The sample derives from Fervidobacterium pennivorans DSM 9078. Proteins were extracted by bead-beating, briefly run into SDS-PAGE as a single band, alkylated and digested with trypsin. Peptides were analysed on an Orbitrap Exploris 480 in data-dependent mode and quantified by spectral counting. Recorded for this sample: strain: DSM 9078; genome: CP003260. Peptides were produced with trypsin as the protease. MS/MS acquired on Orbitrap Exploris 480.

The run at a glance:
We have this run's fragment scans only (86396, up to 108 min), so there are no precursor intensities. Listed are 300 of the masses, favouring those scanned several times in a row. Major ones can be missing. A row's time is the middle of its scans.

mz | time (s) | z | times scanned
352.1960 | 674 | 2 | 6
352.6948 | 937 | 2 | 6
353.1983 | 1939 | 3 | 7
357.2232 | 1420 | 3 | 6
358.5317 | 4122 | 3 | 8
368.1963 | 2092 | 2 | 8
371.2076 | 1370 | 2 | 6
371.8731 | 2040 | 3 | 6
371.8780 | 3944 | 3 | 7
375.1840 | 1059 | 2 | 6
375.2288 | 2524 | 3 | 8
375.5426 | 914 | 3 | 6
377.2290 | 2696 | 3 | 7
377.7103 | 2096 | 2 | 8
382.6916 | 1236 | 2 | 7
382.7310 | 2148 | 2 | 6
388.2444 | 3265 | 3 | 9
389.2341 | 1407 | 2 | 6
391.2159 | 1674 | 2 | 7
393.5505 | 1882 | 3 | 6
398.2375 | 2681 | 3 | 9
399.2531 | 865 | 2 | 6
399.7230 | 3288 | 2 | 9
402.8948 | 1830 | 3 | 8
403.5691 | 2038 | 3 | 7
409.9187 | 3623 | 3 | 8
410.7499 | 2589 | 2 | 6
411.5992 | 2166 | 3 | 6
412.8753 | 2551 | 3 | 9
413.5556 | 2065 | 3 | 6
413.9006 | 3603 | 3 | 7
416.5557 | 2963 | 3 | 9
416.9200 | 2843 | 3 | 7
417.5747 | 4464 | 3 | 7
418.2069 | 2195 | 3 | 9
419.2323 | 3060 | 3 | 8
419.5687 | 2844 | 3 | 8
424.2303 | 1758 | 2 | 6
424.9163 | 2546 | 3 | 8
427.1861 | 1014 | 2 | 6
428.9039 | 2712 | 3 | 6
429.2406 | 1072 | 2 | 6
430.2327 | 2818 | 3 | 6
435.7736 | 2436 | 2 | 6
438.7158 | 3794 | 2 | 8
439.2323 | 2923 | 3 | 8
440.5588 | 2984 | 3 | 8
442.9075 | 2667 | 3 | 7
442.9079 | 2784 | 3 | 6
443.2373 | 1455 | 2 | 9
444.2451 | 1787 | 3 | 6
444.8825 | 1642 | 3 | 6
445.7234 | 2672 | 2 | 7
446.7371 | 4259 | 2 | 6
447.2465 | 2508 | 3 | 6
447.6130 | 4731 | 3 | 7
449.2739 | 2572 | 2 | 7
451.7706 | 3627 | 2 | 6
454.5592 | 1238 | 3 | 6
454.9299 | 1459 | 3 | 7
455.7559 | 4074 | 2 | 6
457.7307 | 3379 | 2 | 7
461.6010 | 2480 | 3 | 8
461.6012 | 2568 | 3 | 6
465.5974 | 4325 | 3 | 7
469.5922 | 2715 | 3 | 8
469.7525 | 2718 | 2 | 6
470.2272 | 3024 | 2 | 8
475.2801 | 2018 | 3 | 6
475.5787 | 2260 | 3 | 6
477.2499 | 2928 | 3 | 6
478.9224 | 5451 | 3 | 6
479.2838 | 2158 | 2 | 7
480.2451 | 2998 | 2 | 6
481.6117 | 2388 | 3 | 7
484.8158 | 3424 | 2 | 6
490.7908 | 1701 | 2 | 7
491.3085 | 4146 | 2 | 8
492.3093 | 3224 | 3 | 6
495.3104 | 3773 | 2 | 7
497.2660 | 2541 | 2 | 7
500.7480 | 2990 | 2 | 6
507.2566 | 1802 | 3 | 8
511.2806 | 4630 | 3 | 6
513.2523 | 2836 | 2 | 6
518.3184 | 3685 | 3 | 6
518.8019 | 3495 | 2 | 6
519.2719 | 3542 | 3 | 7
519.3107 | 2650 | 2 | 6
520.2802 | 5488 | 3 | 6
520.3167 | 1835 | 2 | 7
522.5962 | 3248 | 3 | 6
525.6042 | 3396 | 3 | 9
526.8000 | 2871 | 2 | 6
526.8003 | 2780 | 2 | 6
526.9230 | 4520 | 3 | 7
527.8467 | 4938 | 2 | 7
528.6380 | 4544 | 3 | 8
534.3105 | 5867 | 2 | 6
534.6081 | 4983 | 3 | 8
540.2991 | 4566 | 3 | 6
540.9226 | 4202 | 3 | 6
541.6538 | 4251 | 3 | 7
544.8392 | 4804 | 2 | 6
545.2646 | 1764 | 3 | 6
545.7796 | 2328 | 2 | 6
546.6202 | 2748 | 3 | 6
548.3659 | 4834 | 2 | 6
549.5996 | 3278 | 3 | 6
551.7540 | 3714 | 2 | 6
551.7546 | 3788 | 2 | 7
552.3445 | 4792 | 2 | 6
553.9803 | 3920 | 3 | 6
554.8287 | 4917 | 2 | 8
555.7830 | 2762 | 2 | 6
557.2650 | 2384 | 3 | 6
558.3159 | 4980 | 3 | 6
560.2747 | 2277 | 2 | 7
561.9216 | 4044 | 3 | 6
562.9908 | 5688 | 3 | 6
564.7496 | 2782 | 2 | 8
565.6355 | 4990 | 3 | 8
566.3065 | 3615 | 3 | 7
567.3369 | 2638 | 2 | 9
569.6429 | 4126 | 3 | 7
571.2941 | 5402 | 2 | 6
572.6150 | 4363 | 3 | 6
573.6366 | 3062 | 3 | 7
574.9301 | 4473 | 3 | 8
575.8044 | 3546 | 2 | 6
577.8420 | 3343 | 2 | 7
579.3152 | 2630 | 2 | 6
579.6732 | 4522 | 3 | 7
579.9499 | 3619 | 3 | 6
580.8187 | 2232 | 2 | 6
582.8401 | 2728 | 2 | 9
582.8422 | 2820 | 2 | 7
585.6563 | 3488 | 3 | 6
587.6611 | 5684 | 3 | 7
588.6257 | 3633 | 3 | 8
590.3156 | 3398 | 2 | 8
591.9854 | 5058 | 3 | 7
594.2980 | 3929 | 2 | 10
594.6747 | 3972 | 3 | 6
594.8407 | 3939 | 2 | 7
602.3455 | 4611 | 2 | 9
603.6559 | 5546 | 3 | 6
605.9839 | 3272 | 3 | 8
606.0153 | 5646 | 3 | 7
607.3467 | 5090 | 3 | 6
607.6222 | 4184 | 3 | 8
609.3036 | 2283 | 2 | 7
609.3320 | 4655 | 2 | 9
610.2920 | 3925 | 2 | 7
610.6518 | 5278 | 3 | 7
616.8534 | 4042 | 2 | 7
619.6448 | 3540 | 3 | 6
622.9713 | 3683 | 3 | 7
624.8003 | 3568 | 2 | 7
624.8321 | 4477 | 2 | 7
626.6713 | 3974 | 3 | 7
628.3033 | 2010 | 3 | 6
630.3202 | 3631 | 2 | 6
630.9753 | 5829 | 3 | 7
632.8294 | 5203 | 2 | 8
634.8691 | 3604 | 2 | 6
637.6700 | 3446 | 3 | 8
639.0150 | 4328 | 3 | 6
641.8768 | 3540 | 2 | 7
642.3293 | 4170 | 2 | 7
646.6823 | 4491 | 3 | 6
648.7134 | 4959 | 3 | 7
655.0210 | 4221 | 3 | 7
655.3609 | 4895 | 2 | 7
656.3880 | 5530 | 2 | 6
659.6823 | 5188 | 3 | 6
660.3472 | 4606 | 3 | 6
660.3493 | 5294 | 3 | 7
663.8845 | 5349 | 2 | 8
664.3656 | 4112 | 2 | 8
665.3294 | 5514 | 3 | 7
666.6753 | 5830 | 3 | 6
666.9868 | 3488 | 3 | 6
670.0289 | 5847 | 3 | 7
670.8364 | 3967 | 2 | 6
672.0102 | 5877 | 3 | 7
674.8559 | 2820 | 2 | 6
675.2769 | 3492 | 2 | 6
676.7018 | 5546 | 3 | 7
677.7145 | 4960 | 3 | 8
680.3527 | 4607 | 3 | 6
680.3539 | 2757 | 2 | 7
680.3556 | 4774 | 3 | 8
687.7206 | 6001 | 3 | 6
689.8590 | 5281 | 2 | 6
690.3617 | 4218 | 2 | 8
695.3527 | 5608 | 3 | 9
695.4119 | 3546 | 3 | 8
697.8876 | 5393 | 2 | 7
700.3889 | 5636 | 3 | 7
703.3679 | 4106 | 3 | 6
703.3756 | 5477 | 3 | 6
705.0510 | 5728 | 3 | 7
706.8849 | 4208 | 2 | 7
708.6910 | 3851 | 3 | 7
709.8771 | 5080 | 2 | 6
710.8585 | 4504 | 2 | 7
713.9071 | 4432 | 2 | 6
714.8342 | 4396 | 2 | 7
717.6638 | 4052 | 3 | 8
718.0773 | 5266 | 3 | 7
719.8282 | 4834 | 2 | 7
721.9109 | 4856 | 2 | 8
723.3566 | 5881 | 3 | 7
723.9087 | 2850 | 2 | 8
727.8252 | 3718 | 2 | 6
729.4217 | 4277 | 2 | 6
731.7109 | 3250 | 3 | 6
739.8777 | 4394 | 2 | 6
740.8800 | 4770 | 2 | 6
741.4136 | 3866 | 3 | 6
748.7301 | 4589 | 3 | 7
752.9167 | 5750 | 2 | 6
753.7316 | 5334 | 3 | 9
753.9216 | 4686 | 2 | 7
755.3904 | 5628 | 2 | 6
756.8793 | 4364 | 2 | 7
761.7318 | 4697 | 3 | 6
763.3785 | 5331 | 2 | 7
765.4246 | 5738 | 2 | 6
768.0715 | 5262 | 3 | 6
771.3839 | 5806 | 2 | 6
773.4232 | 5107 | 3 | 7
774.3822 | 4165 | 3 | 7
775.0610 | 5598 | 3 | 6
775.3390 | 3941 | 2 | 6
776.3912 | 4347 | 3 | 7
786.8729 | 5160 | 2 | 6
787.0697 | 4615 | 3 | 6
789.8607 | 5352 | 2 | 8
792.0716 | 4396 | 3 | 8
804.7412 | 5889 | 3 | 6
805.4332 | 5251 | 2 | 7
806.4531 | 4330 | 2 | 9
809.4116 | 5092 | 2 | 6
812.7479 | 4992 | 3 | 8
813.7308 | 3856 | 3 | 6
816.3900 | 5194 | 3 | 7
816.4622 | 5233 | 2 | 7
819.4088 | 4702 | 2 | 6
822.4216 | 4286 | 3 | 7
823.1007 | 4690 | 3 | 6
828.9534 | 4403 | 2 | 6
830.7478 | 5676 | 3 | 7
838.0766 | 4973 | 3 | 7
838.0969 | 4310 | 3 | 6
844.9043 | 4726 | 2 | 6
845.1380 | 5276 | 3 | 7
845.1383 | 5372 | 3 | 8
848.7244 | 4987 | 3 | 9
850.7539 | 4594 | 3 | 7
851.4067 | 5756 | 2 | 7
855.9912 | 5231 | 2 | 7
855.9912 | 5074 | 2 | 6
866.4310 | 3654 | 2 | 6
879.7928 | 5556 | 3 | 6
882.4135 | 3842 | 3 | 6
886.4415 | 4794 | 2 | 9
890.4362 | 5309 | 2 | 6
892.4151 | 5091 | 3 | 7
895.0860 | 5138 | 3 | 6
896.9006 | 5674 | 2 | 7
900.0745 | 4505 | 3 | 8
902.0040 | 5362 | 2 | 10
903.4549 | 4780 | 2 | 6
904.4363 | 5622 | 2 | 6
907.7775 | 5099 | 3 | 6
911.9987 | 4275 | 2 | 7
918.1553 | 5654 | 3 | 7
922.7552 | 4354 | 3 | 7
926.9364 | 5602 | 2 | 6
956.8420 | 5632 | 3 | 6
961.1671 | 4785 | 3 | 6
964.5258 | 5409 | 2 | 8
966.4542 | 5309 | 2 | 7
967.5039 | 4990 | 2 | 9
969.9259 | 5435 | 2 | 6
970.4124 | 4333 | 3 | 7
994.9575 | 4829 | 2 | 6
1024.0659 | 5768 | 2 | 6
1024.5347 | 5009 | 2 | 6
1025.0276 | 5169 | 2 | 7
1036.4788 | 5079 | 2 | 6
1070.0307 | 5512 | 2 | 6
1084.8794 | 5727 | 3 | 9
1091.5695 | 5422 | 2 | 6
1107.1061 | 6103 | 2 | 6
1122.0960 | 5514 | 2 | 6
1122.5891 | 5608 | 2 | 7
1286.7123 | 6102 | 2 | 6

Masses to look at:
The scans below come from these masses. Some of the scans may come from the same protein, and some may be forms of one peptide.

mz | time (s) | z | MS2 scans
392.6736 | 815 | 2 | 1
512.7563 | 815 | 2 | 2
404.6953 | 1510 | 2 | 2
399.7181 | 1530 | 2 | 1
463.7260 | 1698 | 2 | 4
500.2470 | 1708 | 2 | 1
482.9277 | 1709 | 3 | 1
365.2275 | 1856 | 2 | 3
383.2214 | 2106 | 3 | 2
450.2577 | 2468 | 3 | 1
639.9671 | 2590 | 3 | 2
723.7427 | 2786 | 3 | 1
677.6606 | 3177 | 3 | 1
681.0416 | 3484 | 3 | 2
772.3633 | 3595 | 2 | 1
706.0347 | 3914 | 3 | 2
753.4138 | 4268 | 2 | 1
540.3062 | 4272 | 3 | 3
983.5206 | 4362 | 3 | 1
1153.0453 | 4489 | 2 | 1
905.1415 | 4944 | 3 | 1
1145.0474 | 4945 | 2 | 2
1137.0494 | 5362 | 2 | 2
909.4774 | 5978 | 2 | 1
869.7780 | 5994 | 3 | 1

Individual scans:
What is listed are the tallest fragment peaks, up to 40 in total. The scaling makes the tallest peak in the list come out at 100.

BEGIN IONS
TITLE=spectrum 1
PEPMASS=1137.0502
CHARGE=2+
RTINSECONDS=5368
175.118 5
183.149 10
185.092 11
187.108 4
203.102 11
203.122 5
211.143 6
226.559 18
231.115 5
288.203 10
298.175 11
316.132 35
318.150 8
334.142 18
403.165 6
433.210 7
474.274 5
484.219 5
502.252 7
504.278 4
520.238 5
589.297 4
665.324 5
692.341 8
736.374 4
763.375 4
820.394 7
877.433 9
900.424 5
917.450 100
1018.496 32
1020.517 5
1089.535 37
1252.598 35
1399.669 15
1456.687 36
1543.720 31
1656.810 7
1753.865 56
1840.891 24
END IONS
Shortlist:
#1 TTMVSPLSGFYATPGAGMSEIR [very strong, 99%]
From: Aminotransferase (Ferpe_1560, H9UDN4)
Fragment annotation:
175.118,y1
183.149,internal PL-CO
185.092,b2-H2O
187.108,internal VS
203.102,b2
203.122,internal MV-CO
211.143,internal PL
231.115,internal MV
288.203,y2
298.175,internal SPL
316.132,b3-H2O
318.150,internal MVS
334.142,b3
433.210,b4
504.278,y4
520.238,b5
665.324,internal PLSGFY
692.341,y6
763.375,y7
820.394,y8
877.433,y17²⁺
900.424,y9-NH3
917.450,y9
1018.496,y10
1089.535,y11
1252.598,y12
1399.669,y13
1456.687,y14
1543.720,y15
1656.810,y16
1753.865,y17
1840.891,y18

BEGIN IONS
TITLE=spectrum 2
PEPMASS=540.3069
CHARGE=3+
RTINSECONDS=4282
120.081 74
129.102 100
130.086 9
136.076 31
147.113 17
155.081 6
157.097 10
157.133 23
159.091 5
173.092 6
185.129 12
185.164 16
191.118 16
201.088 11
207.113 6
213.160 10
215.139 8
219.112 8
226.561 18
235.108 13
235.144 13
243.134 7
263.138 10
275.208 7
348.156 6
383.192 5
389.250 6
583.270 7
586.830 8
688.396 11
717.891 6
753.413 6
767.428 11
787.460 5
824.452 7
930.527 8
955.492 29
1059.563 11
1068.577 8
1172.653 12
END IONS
Shortlist:
#1 IAYVLEADKLADAVK [strong, 90%]
From: Aminotransferase (Ferpe_1560, H9UDN4)
Fragment annotation:
129.102,y1-H2O
130.086,y1-NH3
136.076,imm(Y)
147.113,y1
157.133,a2
185.129,b2
586.830,y11²⁺
717.891,y13²⁺
753.413,y14²⁺
930.527,y9
1059.563,y10
1172.653,y11

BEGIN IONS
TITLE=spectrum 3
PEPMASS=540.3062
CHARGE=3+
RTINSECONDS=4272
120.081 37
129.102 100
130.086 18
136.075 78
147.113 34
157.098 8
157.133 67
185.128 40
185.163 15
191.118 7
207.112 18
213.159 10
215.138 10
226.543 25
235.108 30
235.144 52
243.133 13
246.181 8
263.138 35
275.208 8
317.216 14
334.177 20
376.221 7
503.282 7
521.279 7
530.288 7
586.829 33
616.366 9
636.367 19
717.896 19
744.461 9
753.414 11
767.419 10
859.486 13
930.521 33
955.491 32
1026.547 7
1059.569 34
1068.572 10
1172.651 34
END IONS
The same precursor as scan 2 and at about the same time. Shared peaks include that scan's b2, y1, y9, y10, y11, y11²⁺, y13²⁺ and y14²⁺.
Shortlist:
#1 IAYVLEADKLADAVK [very strong, 99%]
From: Aminotransferase (Ferpe_1560, H9UDN4)
Fragment annotation:
129.102,y1-H2O
130.086,y1-NH3
136.075,imm(Y)
147.113,y1
157.133,a2
185.128,b2
185.163,internal VL-CO
207.112,internal AY-CO
213.159,internal VL
215.138,internal LE-CO
235.108,internal AY
235.144,internal YV-CO
243.133,internal LE
246.181,y2
263.138,internal YV
317.216,y3
334.177,internal AYV
376.221,internal YVL
503.282,y5
521.279,y10-H2O²⁺
530.288,y10²⁺
586.829,y11²⁺
616.366,y6
636.367,y12²⁺
717.896,y13²⁺
744.461,y7
753.414,y14²⁺
859.486,y8
930.521,y9
1059.569,y10
1172.651,y11

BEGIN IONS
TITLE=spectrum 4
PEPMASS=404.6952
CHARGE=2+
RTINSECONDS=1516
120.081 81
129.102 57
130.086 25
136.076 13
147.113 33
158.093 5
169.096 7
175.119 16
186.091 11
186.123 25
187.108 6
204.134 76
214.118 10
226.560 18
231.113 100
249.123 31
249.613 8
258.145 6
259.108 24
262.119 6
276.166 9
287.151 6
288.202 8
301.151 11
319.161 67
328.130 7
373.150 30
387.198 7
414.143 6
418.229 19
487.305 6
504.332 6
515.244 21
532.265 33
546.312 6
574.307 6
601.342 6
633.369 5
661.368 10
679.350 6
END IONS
Shortlist:
#1 EFNVDGK [very strong, 99%]
From: Aminotransferase (Ferpe_1560, H9UDN4)
Fragment annotation:
120.081,imm(F)
129.102,y1-H2O
130.086,y1-NH3
147.113,y1
186.123,y2-H2O
187.108,y2-NH3
204.134,y2
214.118,internal NV
249.123,a2
259.108,b2-H2O
262.119,internal FN
301.151,y3-H2O
319.161,y3
373.150,b3-H2O
418.229,y4
515.244,y5-NH3

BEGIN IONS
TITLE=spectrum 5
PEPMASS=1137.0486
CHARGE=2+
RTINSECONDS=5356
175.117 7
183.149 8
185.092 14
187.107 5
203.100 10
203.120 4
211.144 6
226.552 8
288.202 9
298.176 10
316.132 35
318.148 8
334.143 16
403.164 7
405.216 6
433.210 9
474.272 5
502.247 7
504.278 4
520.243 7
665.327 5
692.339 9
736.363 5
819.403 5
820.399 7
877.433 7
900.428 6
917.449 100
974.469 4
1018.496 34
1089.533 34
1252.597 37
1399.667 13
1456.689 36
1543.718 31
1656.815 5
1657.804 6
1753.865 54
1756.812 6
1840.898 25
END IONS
The same precursor as scan 1 and at about the same time. The peaks in common include that scan's y12, y13, y14, y15, y16, y17, y17²⁺ and y18.
Shortlist:
#1 TTMVSPLSGFYATPGAGMSEIR [very strong, 99%]
From: Aminotransferase (Ferpe_1560, H9UDN4)
Fragment annotation:
175.117,y1
183.149,internal PL-CO
185.092,b2-H2O
187.107,internal VS
203.100,b2
211.144,internal PL
288.202,y2
298.176,internal SPL
316.132,b3-H2O
318.148,internal MVS
334.143,b3
405.216,a4
433.210,b4
504.278,y4
520.243,b5
665.327,internal PLSGFY
692.339,y6
820.399,y8
877.433,y17²⁺
900.428,y9-NH3
917.449,y9
1018.496,y10
1089.533,y11
1252.597,y12
1399.667,y13
1456.689,y14
1543.718,y15
1656.815,y16
1753.865,y17
1840.898,y18

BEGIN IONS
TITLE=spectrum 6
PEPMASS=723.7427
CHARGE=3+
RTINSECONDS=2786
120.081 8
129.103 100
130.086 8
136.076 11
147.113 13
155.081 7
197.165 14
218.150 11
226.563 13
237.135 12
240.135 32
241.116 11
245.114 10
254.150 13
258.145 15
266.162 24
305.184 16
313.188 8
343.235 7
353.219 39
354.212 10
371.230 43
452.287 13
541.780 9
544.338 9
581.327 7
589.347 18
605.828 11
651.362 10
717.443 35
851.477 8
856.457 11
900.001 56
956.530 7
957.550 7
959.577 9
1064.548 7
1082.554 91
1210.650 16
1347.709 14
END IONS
Shortlist:
#1 KEIPGVVVHKPEGAFYLSAK [very strong, 99%]
From: Aminotransferase (Ferpe_1560, H9UDN4)
Fragment annotation:
120.081,imm(F)
129.103,y1-H2O
130.086,y1-NH3
136.076,imm(Y)
147.113,y1
155.081,internal PG
218.150,y2
237.135,internal VH
240.135,b2-H2O
241.116,b2-NH3
254.150,b5-H2O²⁺
258.145,b2
266.162,internal HK
305.184,y3
343.235,a3
353.219,b3-H2O
371.230,b3
452.287,internal PGVVV
541.780,y10²⁺
544.338,b10²⁺
581.327,y5
589.347,internal PGVVVH
605.828,y11²⁺
851.477,y16²⁺
856.457,y8
900.001,y17²⁺
956.530,y18²⁺
959.577,b9
1064.548,y10-H2O
1082.554,y10
1210.650,y11
1347.709,y12

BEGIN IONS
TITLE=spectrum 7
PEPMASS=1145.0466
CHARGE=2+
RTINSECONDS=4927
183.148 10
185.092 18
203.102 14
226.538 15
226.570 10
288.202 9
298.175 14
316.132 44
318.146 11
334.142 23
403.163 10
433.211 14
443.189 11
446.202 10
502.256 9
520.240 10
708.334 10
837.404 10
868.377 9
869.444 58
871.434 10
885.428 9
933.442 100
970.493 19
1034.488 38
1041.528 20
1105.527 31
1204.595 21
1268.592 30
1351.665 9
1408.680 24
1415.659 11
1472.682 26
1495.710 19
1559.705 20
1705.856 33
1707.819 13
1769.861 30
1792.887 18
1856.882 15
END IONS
Against scan 1, this peptide measures about 15.99 Da heavier. Shared peaks include that scan's b2, b3, b4, b5 and y2. Shifted by that mass: that scan's y6 to 708.334, y9 to 933.442, y10 to 1034.488, y11 to 1105.527, y12 to 1268.592.
Shortlist:
#1 TTMVSPLSGFYATPGAGM[Oxidation]SEIR [very strong, 99%]
From: Aminotransferase (Ferpe_1560, H9UDN4)
Fragment annotation:
185.092,b2-H2O
203.102,b2
288.202,y2
298.175,internal SPL
316.132,b3-H2O
318.146,internal MVS
334.142,b3
433.211,b4
520.240,b5
708.334,y6
869.444,y9-CH4SO
885.428,y17²⁺
933.442,y9
970.493,y10-CH4SO
1034.488,y10
1041.528,y11-CH4SO
1105.527,y11
1204.595,y12-CH4SO
1268.592,y12
1351.665,y13-CH4SO
1408.680,y14-CH4SO
1415.659,y13
1472.682,y14
1495.710,y15-CH4SO
1559.705,y15
1705.856,y17-CH4SO
1769.861,y17
1792.887,y18-CH4SO
1856.882,y18

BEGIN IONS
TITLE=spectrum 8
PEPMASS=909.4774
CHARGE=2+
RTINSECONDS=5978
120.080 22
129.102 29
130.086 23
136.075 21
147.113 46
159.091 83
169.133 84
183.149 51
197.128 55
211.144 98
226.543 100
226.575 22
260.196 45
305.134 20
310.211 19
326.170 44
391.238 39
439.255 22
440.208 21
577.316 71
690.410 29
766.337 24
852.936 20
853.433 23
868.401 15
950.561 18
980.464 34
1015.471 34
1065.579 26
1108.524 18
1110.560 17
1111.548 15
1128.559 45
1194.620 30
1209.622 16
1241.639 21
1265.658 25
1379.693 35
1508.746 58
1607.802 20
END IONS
Shortlist:
#1 LPVENAEDFIIWMLK [very strong, 99%]
From: Aminotransferase (Ferpe_1560, H9UDN4)
Fragment annotation:
120.080,imm(F)
129.102,y1-H2O
130.086,y1-NH3
147.113,y1
159.091,imm(W)
169.133,internal PV-CO
183.149,a2
197.128,internal PV
211.144,b2
260.196,y2
310.211,b3
326.170,internal PVE
391.238,y3
439.255,b4
577.316,y4
852.936,y14²⁺
853.433,y14²⁺ isotope
868.401,b8
950.561,y7
1015.471,b9
1065.579,y8
1128.559,b10
1194.620,y9
1241.639,b11
1265.658,y10
1379.693,y11
1508.746,y12
1607.802,y13

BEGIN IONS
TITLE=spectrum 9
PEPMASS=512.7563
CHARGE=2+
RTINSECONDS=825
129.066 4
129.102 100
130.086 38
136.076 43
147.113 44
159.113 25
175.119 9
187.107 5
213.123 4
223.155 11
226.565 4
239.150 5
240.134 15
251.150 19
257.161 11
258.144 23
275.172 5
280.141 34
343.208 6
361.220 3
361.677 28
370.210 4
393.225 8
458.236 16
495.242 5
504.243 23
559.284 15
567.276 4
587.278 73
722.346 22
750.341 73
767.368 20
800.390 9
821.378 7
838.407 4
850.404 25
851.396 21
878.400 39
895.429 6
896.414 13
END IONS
Shortlist:
#1 SVRDEYQK [very strong, 99%]
From: Aminotransferase (Ferpe_1560, H9UDN4)
Fragment annotation:
129.102,y1-H2O
130.086,y1-NH3
136.076,imm(Y)
147.113,y1
159.113,a2
187.107,b2
257.161,y2-H2O
258.144,y2-NH3
275.172,y2
343.208,b3
458.236,b4
504.243,parent-NH3²⁺
559.284,a5
567.276,y4
587.278,b5
722.346,a6
750.341,b6
821.378,y6-NH3
838.407,y6
850.404,a7
878.400,b7

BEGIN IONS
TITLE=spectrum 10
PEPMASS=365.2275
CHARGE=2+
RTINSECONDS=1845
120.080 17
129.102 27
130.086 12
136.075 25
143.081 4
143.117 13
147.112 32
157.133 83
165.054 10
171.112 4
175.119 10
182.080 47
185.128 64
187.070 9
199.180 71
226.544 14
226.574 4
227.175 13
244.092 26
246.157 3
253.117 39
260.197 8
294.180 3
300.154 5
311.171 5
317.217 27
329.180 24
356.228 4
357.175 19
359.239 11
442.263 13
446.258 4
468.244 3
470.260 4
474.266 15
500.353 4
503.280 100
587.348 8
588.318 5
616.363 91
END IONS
Shortlist:
#1 ILGEGIK [very strong, 99%]
From: Aminotransferase (Ferpe_1560, H9UDN4)
Fragment annotation:
129.102,y1-H2O
130.086,y1-NH3
143.117,internal LG-CO
147.112,y1
171.112,internal LG
187.070,internal GE
199.180,a2
227.175,b2
244.092,internal GEG
260.197,y2
300.154,internal LGE
317.217,y3
357.175,internal LGEG
442.263,a5
446.258,y4
470.260,b5
503.280,y5
616.363,y6

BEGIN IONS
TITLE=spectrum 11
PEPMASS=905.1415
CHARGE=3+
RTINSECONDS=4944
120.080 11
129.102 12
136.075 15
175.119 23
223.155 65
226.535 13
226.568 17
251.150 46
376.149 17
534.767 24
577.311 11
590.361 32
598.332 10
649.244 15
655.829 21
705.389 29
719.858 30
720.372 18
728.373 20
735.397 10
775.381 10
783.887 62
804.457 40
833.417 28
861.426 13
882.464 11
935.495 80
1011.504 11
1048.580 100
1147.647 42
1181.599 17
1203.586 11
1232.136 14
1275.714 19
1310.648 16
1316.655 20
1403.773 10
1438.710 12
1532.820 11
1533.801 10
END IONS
Shortlist:
#1 HISIFHFEGIEQQVIMVDSISKR [very strong, 99%]
From: Aminotransferase (Ferpe_1560, H9UDN4)
Fragment annotation:
120.080,imm(F)
175.119,y1
223.155,a2
251.150,b2
534.767,b9²⁺
590.361,y5
598.332,b5
655.829,b11²⁺
705.389,y6
719.858,b12²⁺
735.397,b6
775.381,b13-NH3²⁺
783.887,b13²⁺
804.457,y7
833.417,b14²⁺
882.464,b7
935.495,y8
1011.504,b8
1048.580,y9
1147.647,y10
1181.599,b10
1232.136,y21²⁺
1275.714,y11
1310.648,b11
1403.773,y12
1438.710,b12
1532.820,y13

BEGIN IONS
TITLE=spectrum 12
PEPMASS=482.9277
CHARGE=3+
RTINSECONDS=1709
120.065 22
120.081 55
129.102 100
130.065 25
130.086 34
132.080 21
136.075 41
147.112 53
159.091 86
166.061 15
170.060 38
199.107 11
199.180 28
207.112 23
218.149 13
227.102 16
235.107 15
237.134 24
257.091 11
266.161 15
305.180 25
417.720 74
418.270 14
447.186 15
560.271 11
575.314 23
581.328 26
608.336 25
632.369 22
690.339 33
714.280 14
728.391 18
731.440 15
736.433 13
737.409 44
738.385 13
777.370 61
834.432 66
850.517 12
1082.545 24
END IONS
Compared with scan 6, the neutral mass is about 722.45 Da lighter. The peaks in common include scan 6's y1, y2, y3, y5 and y10. Moved by the same mass: scan 6's b9 to 237.134 (b2 here).
Shortlist:
#1 VHKPEGAFYLSAK [very strong, 99%]
From: Aminotransferase (Ferpe_1560, H9UDN4)
Fragment annotation:
120.081,imm(F)
129.102,y1-H2O
130.086,y1-NH3
136.075,imm(Y)
147.112,y1
218.149,y2
237.134,b2
305.180,y3
581.328,y5
728.391,y6
1082.545,y10

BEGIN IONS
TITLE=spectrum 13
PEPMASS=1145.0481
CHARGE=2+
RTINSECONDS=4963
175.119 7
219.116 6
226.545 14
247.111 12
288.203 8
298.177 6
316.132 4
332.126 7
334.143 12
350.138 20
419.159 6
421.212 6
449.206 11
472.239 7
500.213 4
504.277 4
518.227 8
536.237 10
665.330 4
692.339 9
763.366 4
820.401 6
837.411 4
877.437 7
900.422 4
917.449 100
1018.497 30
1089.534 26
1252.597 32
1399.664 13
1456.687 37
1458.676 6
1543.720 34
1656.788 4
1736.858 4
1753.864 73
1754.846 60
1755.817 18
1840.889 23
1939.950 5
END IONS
Compared with scan 1, this peptide measures about 16.00 Da heavier. Recurring here: that scan's y11, y12, y13, y14, y15, y17, y17²⁺ and y18. Moved by the same mass: scan 1's b3 to 350.138, b4 to 449.206, b5 to 536.237.
Shortlist:
#1 TTM[Oxidation]VSPLSGFYATPGAGMSEIR [very strong, 99%]
From: Aminotransferase (Ferpe_1560, H9UDN4)
Fragment annotation:
175.119,y1
219.116,internal M[Oxidation]V-CO
247.111,internal M[Oxidation]V
288.203,y2
298.177,internal SPL
316.132,internal M[Oxidation]VS-H2O
332.126,b3-H2O
334.143,internal M[Oxidation]VS
350.138,b3
421.212,a4
449.206,b4
472.239,b5-CH4SO
504.277,y4
518.227,b5-H2O
536.237,b5
665.330,internal PLSGFY
692.339,y6
820.401,y8
877.437,y17²⁺
900.422,y9-NH3
917.449,y9
1018.497,y10
1089.534,y11
1252.597,y12
1399.664,y13
1456.687,y14
1543.720,y15
1753.864,y17
1840.889,y18
1939.950,y19

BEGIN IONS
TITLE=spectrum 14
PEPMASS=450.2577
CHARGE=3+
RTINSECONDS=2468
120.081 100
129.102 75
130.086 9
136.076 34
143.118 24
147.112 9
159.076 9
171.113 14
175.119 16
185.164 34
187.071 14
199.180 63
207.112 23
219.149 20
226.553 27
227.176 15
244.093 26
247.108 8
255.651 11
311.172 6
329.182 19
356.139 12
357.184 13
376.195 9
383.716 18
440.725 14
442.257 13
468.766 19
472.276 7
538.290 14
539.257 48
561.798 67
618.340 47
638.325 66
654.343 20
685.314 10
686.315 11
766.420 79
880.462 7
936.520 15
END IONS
Compared with scan 10, this peptide measures about 619.31 Da heavier. The peaks in common include that scan's b2. Shifted by that mass: that scan's y1 to 766.420 (y6 here), y3 to 936.520 (y8 here).
Shortlist:
#1 ILGEGIKVYNSR [very strong, 99%]
From: Aminotransferase (Ferpe_1560, H9UDN4)
Fragment annotation:
136.076,imm(Y)
143.118,internal LG-CO
159.076,internal GE-CO
171.113,internal LG
175.119,y1
187.071,internal GE
199.180,a2
227.176,b2
244.093,internal GEG
376.195,y3
383.716,y6²⁺
468.766,y8²⁺
539.257,y4
561.798,y10²⁺
618.340,y11²⁺
638.325,y5
766.420,y6
936.520,y8

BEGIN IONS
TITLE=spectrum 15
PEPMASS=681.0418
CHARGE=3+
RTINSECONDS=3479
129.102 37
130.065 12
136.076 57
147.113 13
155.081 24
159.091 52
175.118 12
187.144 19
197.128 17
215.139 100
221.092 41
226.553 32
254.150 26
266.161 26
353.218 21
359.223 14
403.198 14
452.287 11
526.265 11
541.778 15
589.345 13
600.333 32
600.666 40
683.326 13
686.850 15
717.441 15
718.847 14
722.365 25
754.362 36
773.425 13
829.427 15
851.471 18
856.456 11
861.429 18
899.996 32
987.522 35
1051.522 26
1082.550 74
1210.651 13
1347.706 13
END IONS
Against scan 6, the neutral mass is about 128.10 Da lighter. The peaks in common include that scan's y1, y8, y10, y10²⁺, y11, y12, y16²⁺ and y17²⁺.
Shortlist:
#1 EIPGVVVHKPEGAFYLSAK [strong, 90%]
From: Aminotransferase (Ferpe_1560, H9UDN4)
Fragment annotation:
129.102,y1-H2O
136.076,imm(Y)
147.113,y1
215.139,a2
254.150,internal PGV
353.218,internal PGVV
452.287,internal PGVVV
541.778,y10²⁺
589.345,internal PGVVVH
600.333,y17³⁺
600.666,y17³⁺ isotope
773.425,y14²⁺
851.471,y16²⁺
856.456,y8
899.996,y17²⁺
1082.550,y10
1210.651,y11
1347.706,y12

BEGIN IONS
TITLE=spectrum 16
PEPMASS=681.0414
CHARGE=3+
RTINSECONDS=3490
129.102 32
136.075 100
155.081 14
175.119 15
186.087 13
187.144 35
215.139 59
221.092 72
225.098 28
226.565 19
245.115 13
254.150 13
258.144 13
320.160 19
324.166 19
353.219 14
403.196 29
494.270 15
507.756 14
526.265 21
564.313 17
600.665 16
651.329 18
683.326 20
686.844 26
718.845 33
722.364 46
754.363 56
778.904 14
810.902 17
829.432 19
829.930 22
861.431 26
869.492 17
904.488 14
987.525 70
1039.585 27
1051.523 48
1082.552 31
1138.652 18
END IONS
Shortlist:
#1 EIPGVVVHKPEGAFYLSAK [weak, 60%]
From: Aminotransferase (Ferpe_1560, H9UDN4), if the peptide is right
Fragment annotation:
129.102,y1-H2O
136.075,imm(Y)
215.139,a2
254.150,internal PGV
353.219,internal PGVV
564.313,y5-NH3
1039.585,b10-NH3
1082.552,y10

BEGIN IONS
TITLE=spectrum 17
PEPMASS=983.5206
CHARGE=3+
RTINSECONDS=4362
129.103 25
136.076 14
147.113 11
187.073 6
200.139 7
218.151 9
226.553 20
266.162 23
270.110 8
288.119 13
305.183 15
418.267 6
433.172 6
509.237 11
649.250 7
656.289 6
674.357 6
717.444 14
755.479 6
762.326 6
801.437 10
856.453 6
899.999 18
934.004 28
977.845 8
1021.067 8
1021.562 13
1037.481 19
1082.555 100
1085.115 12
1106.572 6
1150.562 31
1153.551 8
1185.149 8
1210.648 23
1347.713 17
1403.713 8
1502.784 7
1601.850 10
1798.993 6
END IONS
Against scan 6, this peptide measures about 779.33 Da heavier. Shared peaks include scan 6's y1, y2, y3, y8, y10, y11, y12 and y17²⁺. Moved by the same mass, divided by the ion's charge: that scan's b2 to 1037.481 (b9 here), b3 to 1150.562 (b10 here), b10²⁺ to 934.004 (b17²⁺ here).
Shortlist:
#1 DATYESLKEIPGVVVHKPEGAFYLSAK [very strong, 99%]
From: Aminotransferase (Ferpe_1560, H9UDN4)
Fragment annotation:
129.103,y1-H2O
136.076,imm(Y)
147.113,y1
187.073,b2
200.139,y2-H2O
218.151,y2
266.162,internal HK
270.110,b3-H2O
288.119,b3
305.183,y3
418.267,y4
433.172,b4-H2O
649.250,b6-H2O
674.357,y12²⁺
762.326,b7-H2O
856.453,y8
899.999,y17²⁺
934.004,b17²⁺
977.845,parent-NH3³⁺
1021.067,y19²⁺
1021.562,y19²⁺ isotope
1037.481,b9
1082.555,y10
1085.115,y20²⁺
1150.562,b10
1210.648,y11
1347.713,y12
1403.713,b13
1502.784,b14
1601.850,b15
1798.993,y17

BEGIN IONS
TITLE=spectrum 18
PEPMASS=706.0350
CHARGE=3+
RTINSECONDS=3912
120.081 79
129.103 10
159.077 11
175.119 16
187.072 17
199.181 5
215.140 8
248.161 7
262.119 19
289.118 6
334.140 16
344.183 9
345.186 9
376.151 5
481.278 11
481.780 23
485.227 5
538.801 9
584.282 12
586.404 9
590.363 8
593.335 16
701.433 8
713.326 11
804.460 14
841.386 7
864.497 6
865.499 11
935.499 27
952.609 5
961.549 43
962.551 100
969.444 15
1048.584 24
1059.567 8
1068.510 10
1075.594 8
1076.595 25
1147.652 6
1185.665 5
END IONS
Relative to scan 11, the neutral mass is about 597.32 Da lighter. The peaks in common include that scan's y1, y5, y7, y8, y9 and y10. Shifted by that mass, divided by the ion's charge: that scan's b10 to 584.282 (b5 here), b11 to 713.326 (b6 here), b12 to 841.386 (b7 here), b13²⁺ to 485.227 (b8²⁺ here).
Shortlist:
#1 HFEGIEQQVIMVDSISKR [very strong, 99%]
From: Aminotransferase (Ferpe_1560, H9UDN4)
Fragment annotation:
120.081,imm(F)
175.119,y1
334.140,internal FEG
485.227,b8²⁺
584.282,b5
590.363,y5
713.326,b6
804.460,y7
841.386,b7
935.499,y8
969.444,b8
1048.584,y9
1068.510,b9
1147.652,y10

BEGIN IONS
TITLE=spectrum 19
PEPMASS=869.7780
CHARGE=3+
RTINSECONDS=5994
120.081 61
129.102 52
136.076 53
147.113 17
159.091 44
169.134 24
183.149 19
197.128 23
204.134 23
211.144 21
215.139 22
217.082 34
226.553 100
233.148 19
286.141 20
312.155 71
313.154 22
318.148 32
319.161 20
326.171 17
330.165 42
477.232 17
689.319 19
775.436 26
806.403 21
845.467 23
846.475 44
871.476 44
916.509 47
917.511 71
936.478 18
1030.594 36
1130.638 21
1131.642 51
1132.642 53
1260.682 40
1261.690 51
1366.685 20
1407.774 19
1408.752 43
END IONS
Relative to scan 8, the neutral mass is about 789.37 Da heavier. Shared peaks include that scan's b2 and y1. Shifted by that mass: scan 8's y4 to 1366.685 (y11 here).
Shortlist:
#1 LPVENAEDFIIWMLKEFNVDGK [strong, 90%]
From: Aminotransferase (Ferpe_1560, H9UDN4)
Fragment annotation:
120.081,imm(F)
129.102,y1-H2O
147.113,y1
159.091,imm(W)
183.149,a2
204.134,y2
211.144,b2
319.161,y3
936.478,y8
1366.685,y11

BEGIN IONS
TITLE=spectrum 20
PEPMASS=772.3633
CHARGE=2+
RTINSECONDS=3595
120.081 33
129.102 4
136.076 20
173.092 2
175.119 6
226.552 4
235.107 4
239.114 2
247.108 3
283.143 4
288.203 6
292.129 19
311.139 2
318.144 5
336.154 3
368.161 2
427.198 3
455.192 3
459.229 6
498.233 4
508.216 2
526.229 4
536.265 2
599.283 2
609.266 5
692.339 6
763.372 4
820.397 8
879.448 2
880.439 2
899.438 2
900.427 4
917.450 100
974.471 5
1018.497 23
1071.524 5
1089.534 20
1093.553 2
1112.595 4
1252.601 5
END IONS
Compared with scan 5, this peptide measures about 729.37 Da lighter. The peaks in common include scan 5's y1, y2, y6, y8, y9, y10, y11 and y12.
Shortlist:
#1 SGFYATPGAGMSEIR [very strong, 99%]
From: Aminotransferase (Ferpe_1560, H9UDN4)
Fragment annotation:
120.081,imm(F)
136.076,imm(Y)
173.092,internal AT
175.119,y1
235.107,internal YA
283.143,internal FY-CO
288.203,y2
292.129,b3
311.139,internal FY
318.144,internal YAT-H2O
336.154,internal YAT
368.161,internal GFY
427.198,a4
455.192,b4
459.229,y9²⁺
498.233,a5
508.216,b5-H2O
526.229,b5
536.265,y11-H2O²⁺
609.266,b6-H2O
692.339,y6
763.372,y7
820.397,y8
899.438,y9-H2O
900.427,y9-NH3
917.450,y9
1018.497,y10
1071.524,y11-H2O
1089.534,y11
1252.601,y12

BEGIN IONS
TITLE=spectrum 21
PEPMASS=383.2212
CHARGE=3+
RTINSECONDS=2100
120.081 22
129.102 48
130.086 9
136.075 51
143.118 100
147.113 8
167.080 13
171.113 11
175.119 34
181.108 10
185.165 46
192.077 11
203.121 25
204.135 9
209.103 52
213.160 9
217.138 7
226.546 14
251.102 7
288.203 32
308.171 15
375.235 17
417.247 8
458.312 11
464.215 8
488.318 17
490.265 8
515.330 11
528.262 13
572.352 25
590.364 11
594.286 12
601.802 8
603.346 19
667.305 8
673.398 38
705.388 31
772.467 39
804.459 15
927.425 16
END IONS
Against scan 18, this peptide measures about 968.44 Da lighter. Shared peaks include scan 18's y1, y5 and y7.
Shortlist:
#1 VIMVDSISKR [very strong, 99%]
From: Aminotransferase (Ferpe_1560, H9UDN4)
Fragment annotation:
175.119,y1
185.165,a2
213.160,b2
572.352,y5-H2O
590.364,y5
705.388,y6
804.459,y7

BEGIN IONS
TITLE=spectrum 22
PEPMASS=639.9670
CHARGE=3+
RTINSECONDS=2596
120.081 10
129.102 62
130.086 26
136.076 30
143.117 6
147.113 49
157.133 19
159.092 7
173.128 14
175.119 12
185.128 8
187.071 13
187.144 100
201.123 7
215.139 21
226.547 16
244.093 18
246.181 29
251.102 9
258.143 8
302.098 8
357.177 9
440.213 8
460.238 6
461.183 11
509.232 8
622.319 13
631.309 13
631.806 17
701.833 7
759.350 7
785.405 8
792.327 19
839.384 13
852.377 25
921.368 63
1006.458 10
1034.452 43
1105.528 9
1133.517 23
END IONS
Shortlist:
#1 TLGEDYTNSVRDEYQK [strong, 85%]
From: Aminotransferase (Ferpe_1560, H9UDN4)
Fragment annotation:
129.102,y1-H2O
130.086,y1-NH3
136.076,imm(Y)
147.113,y1
187.144,a2
215.139,b2
258.143,y2-NH3
302.098,internal GED
460.238,y7-H2O²⁺
701.833,y11²⁺
759.350,y12²⁺
852.377,y14²⁺

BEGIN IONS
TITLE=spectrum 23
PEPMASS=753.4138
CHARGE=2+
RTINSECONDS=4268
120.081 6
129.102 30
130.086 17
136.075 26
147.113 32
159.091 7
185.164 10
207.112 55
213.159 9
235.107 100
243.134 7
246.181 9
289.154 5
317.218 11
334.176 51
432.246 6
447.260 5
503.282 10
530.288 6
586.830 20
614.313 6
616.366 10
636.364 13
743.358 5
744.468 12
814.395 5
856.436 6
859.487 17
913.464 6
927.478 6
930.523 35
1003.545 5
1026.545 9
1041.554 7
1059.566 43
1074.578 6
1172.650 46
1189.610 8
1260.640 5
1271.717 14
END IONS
Against scan 3, this peptide measures about 113.08 Da lighter. Shared peaks include scan 3's y6, y8, y9, y10, y10²⁺, y11, y11²⁺ and y12²⁺.
Shortlist:
#1 AYVLEADKLADAVK [very strong, 99%]
From: Aminotransferase (Ferpe_1560, H9UDN4)
Fragment annotation:
129.102,y1-H2O
130.086,y1-NH3
136.075,imm(Y)
147.113,y1
185.164,internal VL-CO
207.112,a2
213.159,internal VL
235.107,b2
243.134,internal LE
246.181,y2
317.218,y3
334.176,b3
432.246,y4
447.260,b4
503.282,y5
530.288,y10²⁺
586.830,y11²⁺
616.366,y6
636.364,y12²⁺
859.487,y8
930.523,y9
1003.545,b9
1041.554,y10-H2O
1059.566,y10
1074.578,b10
1172.650,y11
1189.610,b11
1260.640,b12
1271.717,y12

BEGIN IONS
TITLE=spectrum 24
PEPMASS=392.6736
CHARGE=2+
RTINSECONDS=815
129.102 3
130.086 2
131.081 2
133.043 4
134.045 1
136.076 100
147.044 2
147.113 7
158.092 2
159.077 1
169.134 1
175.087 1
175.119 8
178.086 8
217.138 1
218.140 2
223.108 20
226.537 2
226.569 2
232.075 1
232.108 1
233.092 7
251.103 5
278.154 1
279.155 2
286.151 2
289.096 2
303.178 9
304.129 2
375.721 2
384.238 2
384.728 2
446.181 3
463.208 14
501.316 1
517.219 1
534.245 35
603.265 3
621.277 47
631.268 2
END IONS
Shortlist:
#1 YSAC[Carbamidomethyl]GAR [very strong, 99%]
From: Aminotransferase (Ferpe_1560, H9UDN4)
Fragment annotation:
131.081,internal SA-CO
133.043,imm(C(cam))
136.076,imm(Y)
158.092,y1-NH3
159.077,internal SA
175.119,y1
223.108,a2
232.075,internal AC[Carbamidomethyl]
232.108,y4²⁺
233.092,b2-H2O
251.103,b2
286.151,y3-NH3
289.096,internal AC[Carbamidomethyl]G
303.178,y3
304.129,b3-H2O
446.181,y4-NH3
463.208,y4
517.219,y5-NH3
534.245,y5
603.265,y6-H2O
621.277,y6

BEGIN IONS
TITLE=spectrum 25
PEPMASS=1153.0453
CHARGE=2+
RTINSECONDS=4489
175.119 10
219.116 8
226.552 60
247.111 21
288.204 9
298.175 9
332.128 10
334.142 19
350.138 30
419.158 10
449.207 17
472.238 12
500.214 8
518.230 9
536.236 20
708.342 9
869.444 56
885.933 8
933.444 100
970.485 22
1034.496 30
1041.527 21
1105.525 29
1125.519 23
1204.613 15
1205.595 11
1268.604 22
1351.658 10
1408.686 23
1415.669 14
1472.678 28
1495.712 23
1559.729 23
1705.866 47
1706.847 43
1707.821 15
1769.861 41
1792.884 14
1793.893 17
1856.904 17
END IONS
Compared with scan 13, this peptide measures about 15.99 Da heavier. Recurring here: that scan's b3, b4, b5, y1 and y2. Moved by the same mass: scan 13's y6 to 708.342, y9 to 933.444, y10 to 1034.496, y11 to 1105.525, y12 to 1268.604.
Shortlist:
#1 TTM[Oxidation]VSPLSGFYATPGAGM[Oxidation]SEIR [very strong, 99%]
From: Aminotransferase (Ferpe_1560, H9UDN4)
Fragment annotation:
175.119,y1
219.116,internal M[Oxidation]V-CO
247.111,internal M[Oxidation]V
288.204,y2
298.175,internal SPL
332.128,b3-H2O
334.142,internal M[Oxidation]VS
350.138,b3
449.207,b4
472.238,b5-CH4SO
518.230,b5-H2O
536.236,b5
708.342,y6
869.444,y9-CH4SO
933.444,y9
1034.496,y10
1105.525,y11
1268.604,y12
1408.686,y14-CH4SO
1415.669,y13
1472.678,y14
1495.712,y15-CH4SO
1559.729,y15
1705.866,y17-CH4SO
1769.861,y17
1792.884,y18-CH4SO
1793.893,y18-CH4SO isotope
1856.904,y18

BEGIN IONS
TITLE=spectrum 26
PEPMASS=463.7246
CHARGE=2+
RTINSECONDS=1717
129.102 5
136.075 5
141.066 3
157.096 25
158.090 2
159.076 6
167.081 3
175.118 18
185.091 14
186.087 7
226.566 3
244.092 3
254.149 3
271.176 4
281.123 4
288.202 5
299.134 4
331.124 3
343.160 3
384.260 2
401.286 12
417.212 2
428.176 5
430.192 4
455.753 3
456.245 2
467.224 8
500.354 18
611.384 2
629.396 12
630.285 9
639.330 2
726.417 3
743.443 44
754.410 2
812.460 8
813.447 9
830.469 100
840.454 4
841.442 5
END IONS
Shortlist:
#1 DATYESLK [weak, 60%]
From: Aminotransferase (Ferpe_1560, H9UDN4), if the peptide is right
Fragment annotation:
129.102,y1-H2O
136.075,imm(Y)
159.076,a2
639.330,y5
Apparently also in the isolation window: PSNEVIIR [z=2] - y1 175.118, b2 185.091, y2 288.202, b3 299.134, y3 401.286, b4 428.176, y4 500.354, y5 629.396, y6 743.443, y7 830.469

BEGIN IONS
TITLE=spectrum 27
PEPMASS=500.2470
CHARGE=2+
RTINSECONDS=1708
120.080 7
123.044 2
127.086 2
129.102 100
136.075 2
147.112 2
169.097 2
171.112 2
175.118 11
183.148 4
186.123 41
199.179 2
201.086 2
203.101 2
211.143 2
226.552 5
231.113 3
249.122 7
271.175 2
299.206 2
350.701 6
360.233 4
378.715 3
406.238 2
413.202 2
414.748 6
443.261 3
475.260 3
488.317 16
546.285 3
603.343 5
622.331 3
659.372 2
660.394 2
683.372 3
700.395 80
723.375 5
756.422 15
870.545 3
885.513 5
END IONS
Shortlist:
#1 EFTFDGRK [strong, 90%]
From: Aminotransferase (Ferpe_1560, H9UDN4)
Fragment annotation:
120.080,imm(F)
129.102,y1-H2O
147.112,y1
249.122,a2
360.233,y3
475.260,y4
622.331,y5
723.375,y6
Apparently also in the isolation window: LGKPDSLIR [z=2] - b2 171.112, y1 175.118, b3 299.206, y4 488.317, y5 603.343, y6 700.395, y8 885.513

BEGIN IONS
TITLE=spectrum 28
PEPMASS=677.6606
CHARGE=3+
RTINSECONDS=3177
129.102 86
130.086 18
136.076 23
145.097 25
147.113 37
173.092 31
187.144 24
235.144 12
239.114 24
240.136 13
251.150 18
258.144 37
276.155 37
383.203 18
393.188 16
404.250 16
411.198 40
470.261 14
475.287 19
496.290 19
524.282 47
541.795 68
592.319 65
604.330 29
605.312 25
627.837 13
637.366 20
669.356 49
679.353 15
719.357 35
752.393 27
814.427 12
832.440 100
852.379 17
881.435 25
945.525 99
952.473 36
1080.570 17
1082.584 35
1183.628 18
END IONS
Shortlist:
#1 LTLGEDYTNSVRDEYQK [weak, 60%]
From: Aminotransferase (Ferpe_1560, H9UDN4), if the peptide is right
Fragment annotation:
129.102,y1-H2O
130.086,y1-NH3
136.076,imm(Y)
147.113,y1
187.144,a2
258.144,y2-NH3
411.198,y6-NH3²⁺
852.379,y14²⁺

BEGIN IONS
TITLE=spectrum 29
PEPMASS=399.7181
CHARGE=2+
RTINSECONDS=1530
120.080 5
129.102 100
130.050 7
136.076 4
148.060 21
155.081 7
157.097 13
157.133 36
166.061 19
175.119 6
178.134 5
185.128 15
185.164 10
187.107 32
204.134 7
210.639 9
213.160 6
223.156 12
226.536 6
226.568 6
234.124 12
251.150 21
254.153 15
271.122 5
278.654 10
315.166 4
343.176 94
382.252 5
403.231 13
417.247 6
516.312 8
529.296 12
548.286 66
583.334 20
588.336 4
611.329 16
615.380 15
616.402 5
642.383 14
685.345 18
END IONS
Shortlist: unidentified

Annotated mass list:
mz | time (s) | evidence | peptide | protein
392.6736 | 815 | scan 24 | YSAC[Carbamidomethyl]GAR | Aminotransferase (H9UDN4)
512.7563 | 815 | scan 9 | SVRDEYQK | Aminotransferase (H9UDN4)
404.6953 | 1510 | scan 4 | EFNVDGK | Aminotransferase (H9UDN4)
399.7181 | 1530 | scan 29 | unassigned | -
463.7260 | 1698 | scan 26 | DATYESLK (uncertain) | Aminotransferase (H9UDN4), if the peptide is right
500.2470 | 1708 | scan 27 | EFTFDGRK | Aminotransferase (H9UDN4)
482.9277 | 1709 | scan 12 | VHKPEGAFYLSAK | Aminotransferase (H9UDN4)
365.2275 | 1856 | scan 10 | ILGEGIK | Aminotransferase (H9UDN4)
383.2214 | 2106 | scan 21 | VIMVDSISKR | Aminotransferase (H9UDN4)
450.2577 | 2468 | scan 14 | ILGEGIKVYNSR | Aminotransferase (H9UDN4)
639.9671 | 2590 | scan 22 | TLGEDYTNSVRDEYQK | Aminotransferase (H9UDN4)
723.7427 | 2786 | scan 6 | KEIPGVVVHKPEGAFYLSAK | Aminotransferase (H9UDN4)
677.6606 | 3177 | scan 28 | LTLGEDYTNSVRDEYQK (uncertain) | Aminotransferase (H9UDN4), if the peptide is right
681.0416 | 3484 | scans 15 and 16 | EIPGVVVHKPEGAFYLSAK | Aminotransferase (H9UDN4)
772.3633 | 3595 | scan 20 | SGFYATPGAGMSEIR | Aminotransferase (H9UDN4)
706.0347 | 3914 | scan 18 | HFEGIEQQVIMVDSISKR | Aminotransferase (H9UDN4)
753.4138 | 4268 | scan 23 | AYVLEADKLADAVK | Aminotransferase (H9UDN4)
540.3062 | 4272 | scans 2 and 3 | IAYVLEADKLADAVK | Aminotransferase (H9UDN4)
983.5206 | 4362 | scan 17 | DATYESLKEIPGVVVHKPEGAFYLSAK | Aminotransferase (H9UDN4)
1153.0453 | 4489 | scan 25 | TTM[Oxidation]VSPLSGFYATPGAGM[Oxidation]SEIR | Aminotransferase (H9UDN4)
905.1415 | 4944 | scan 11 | HISIFHFEGIEQQVIMVDSISKR | Aminotransferase (H9UDN4)
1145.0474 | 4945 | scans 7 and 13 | TTM[Oxidation]VSPLSGFYATPGAGMSEIR | Aminotransferase (H9UDN4)
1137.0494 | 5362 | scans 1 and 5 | TTMVSPLSGFYATPGAGMSEIR | Aminotransferase (H9UDN4)
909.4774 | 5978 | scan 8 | LPVENAEDFIIWMLK | Aminotransferase (H9UDN4)
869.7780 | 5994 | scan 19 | LPVENAEDFIIWMLKEFNVDGK | Aminotransferase (H9UDN4)

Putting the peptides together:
- Scans 1, 2, 3, 4, 5, 6, 7, 8, 9, 10, 11, 12, 13, 14, 15, 17, 18, 19, 20, 21, 22, 23, 24, 25 and 27: 20 peptides of Aminotransferase (Ferpe_1560, H9UDN4). These scans cover residues 208-245, 283-298 and 301-398 of its 399 residues. Scans 16, 26 and 28 may belong here too.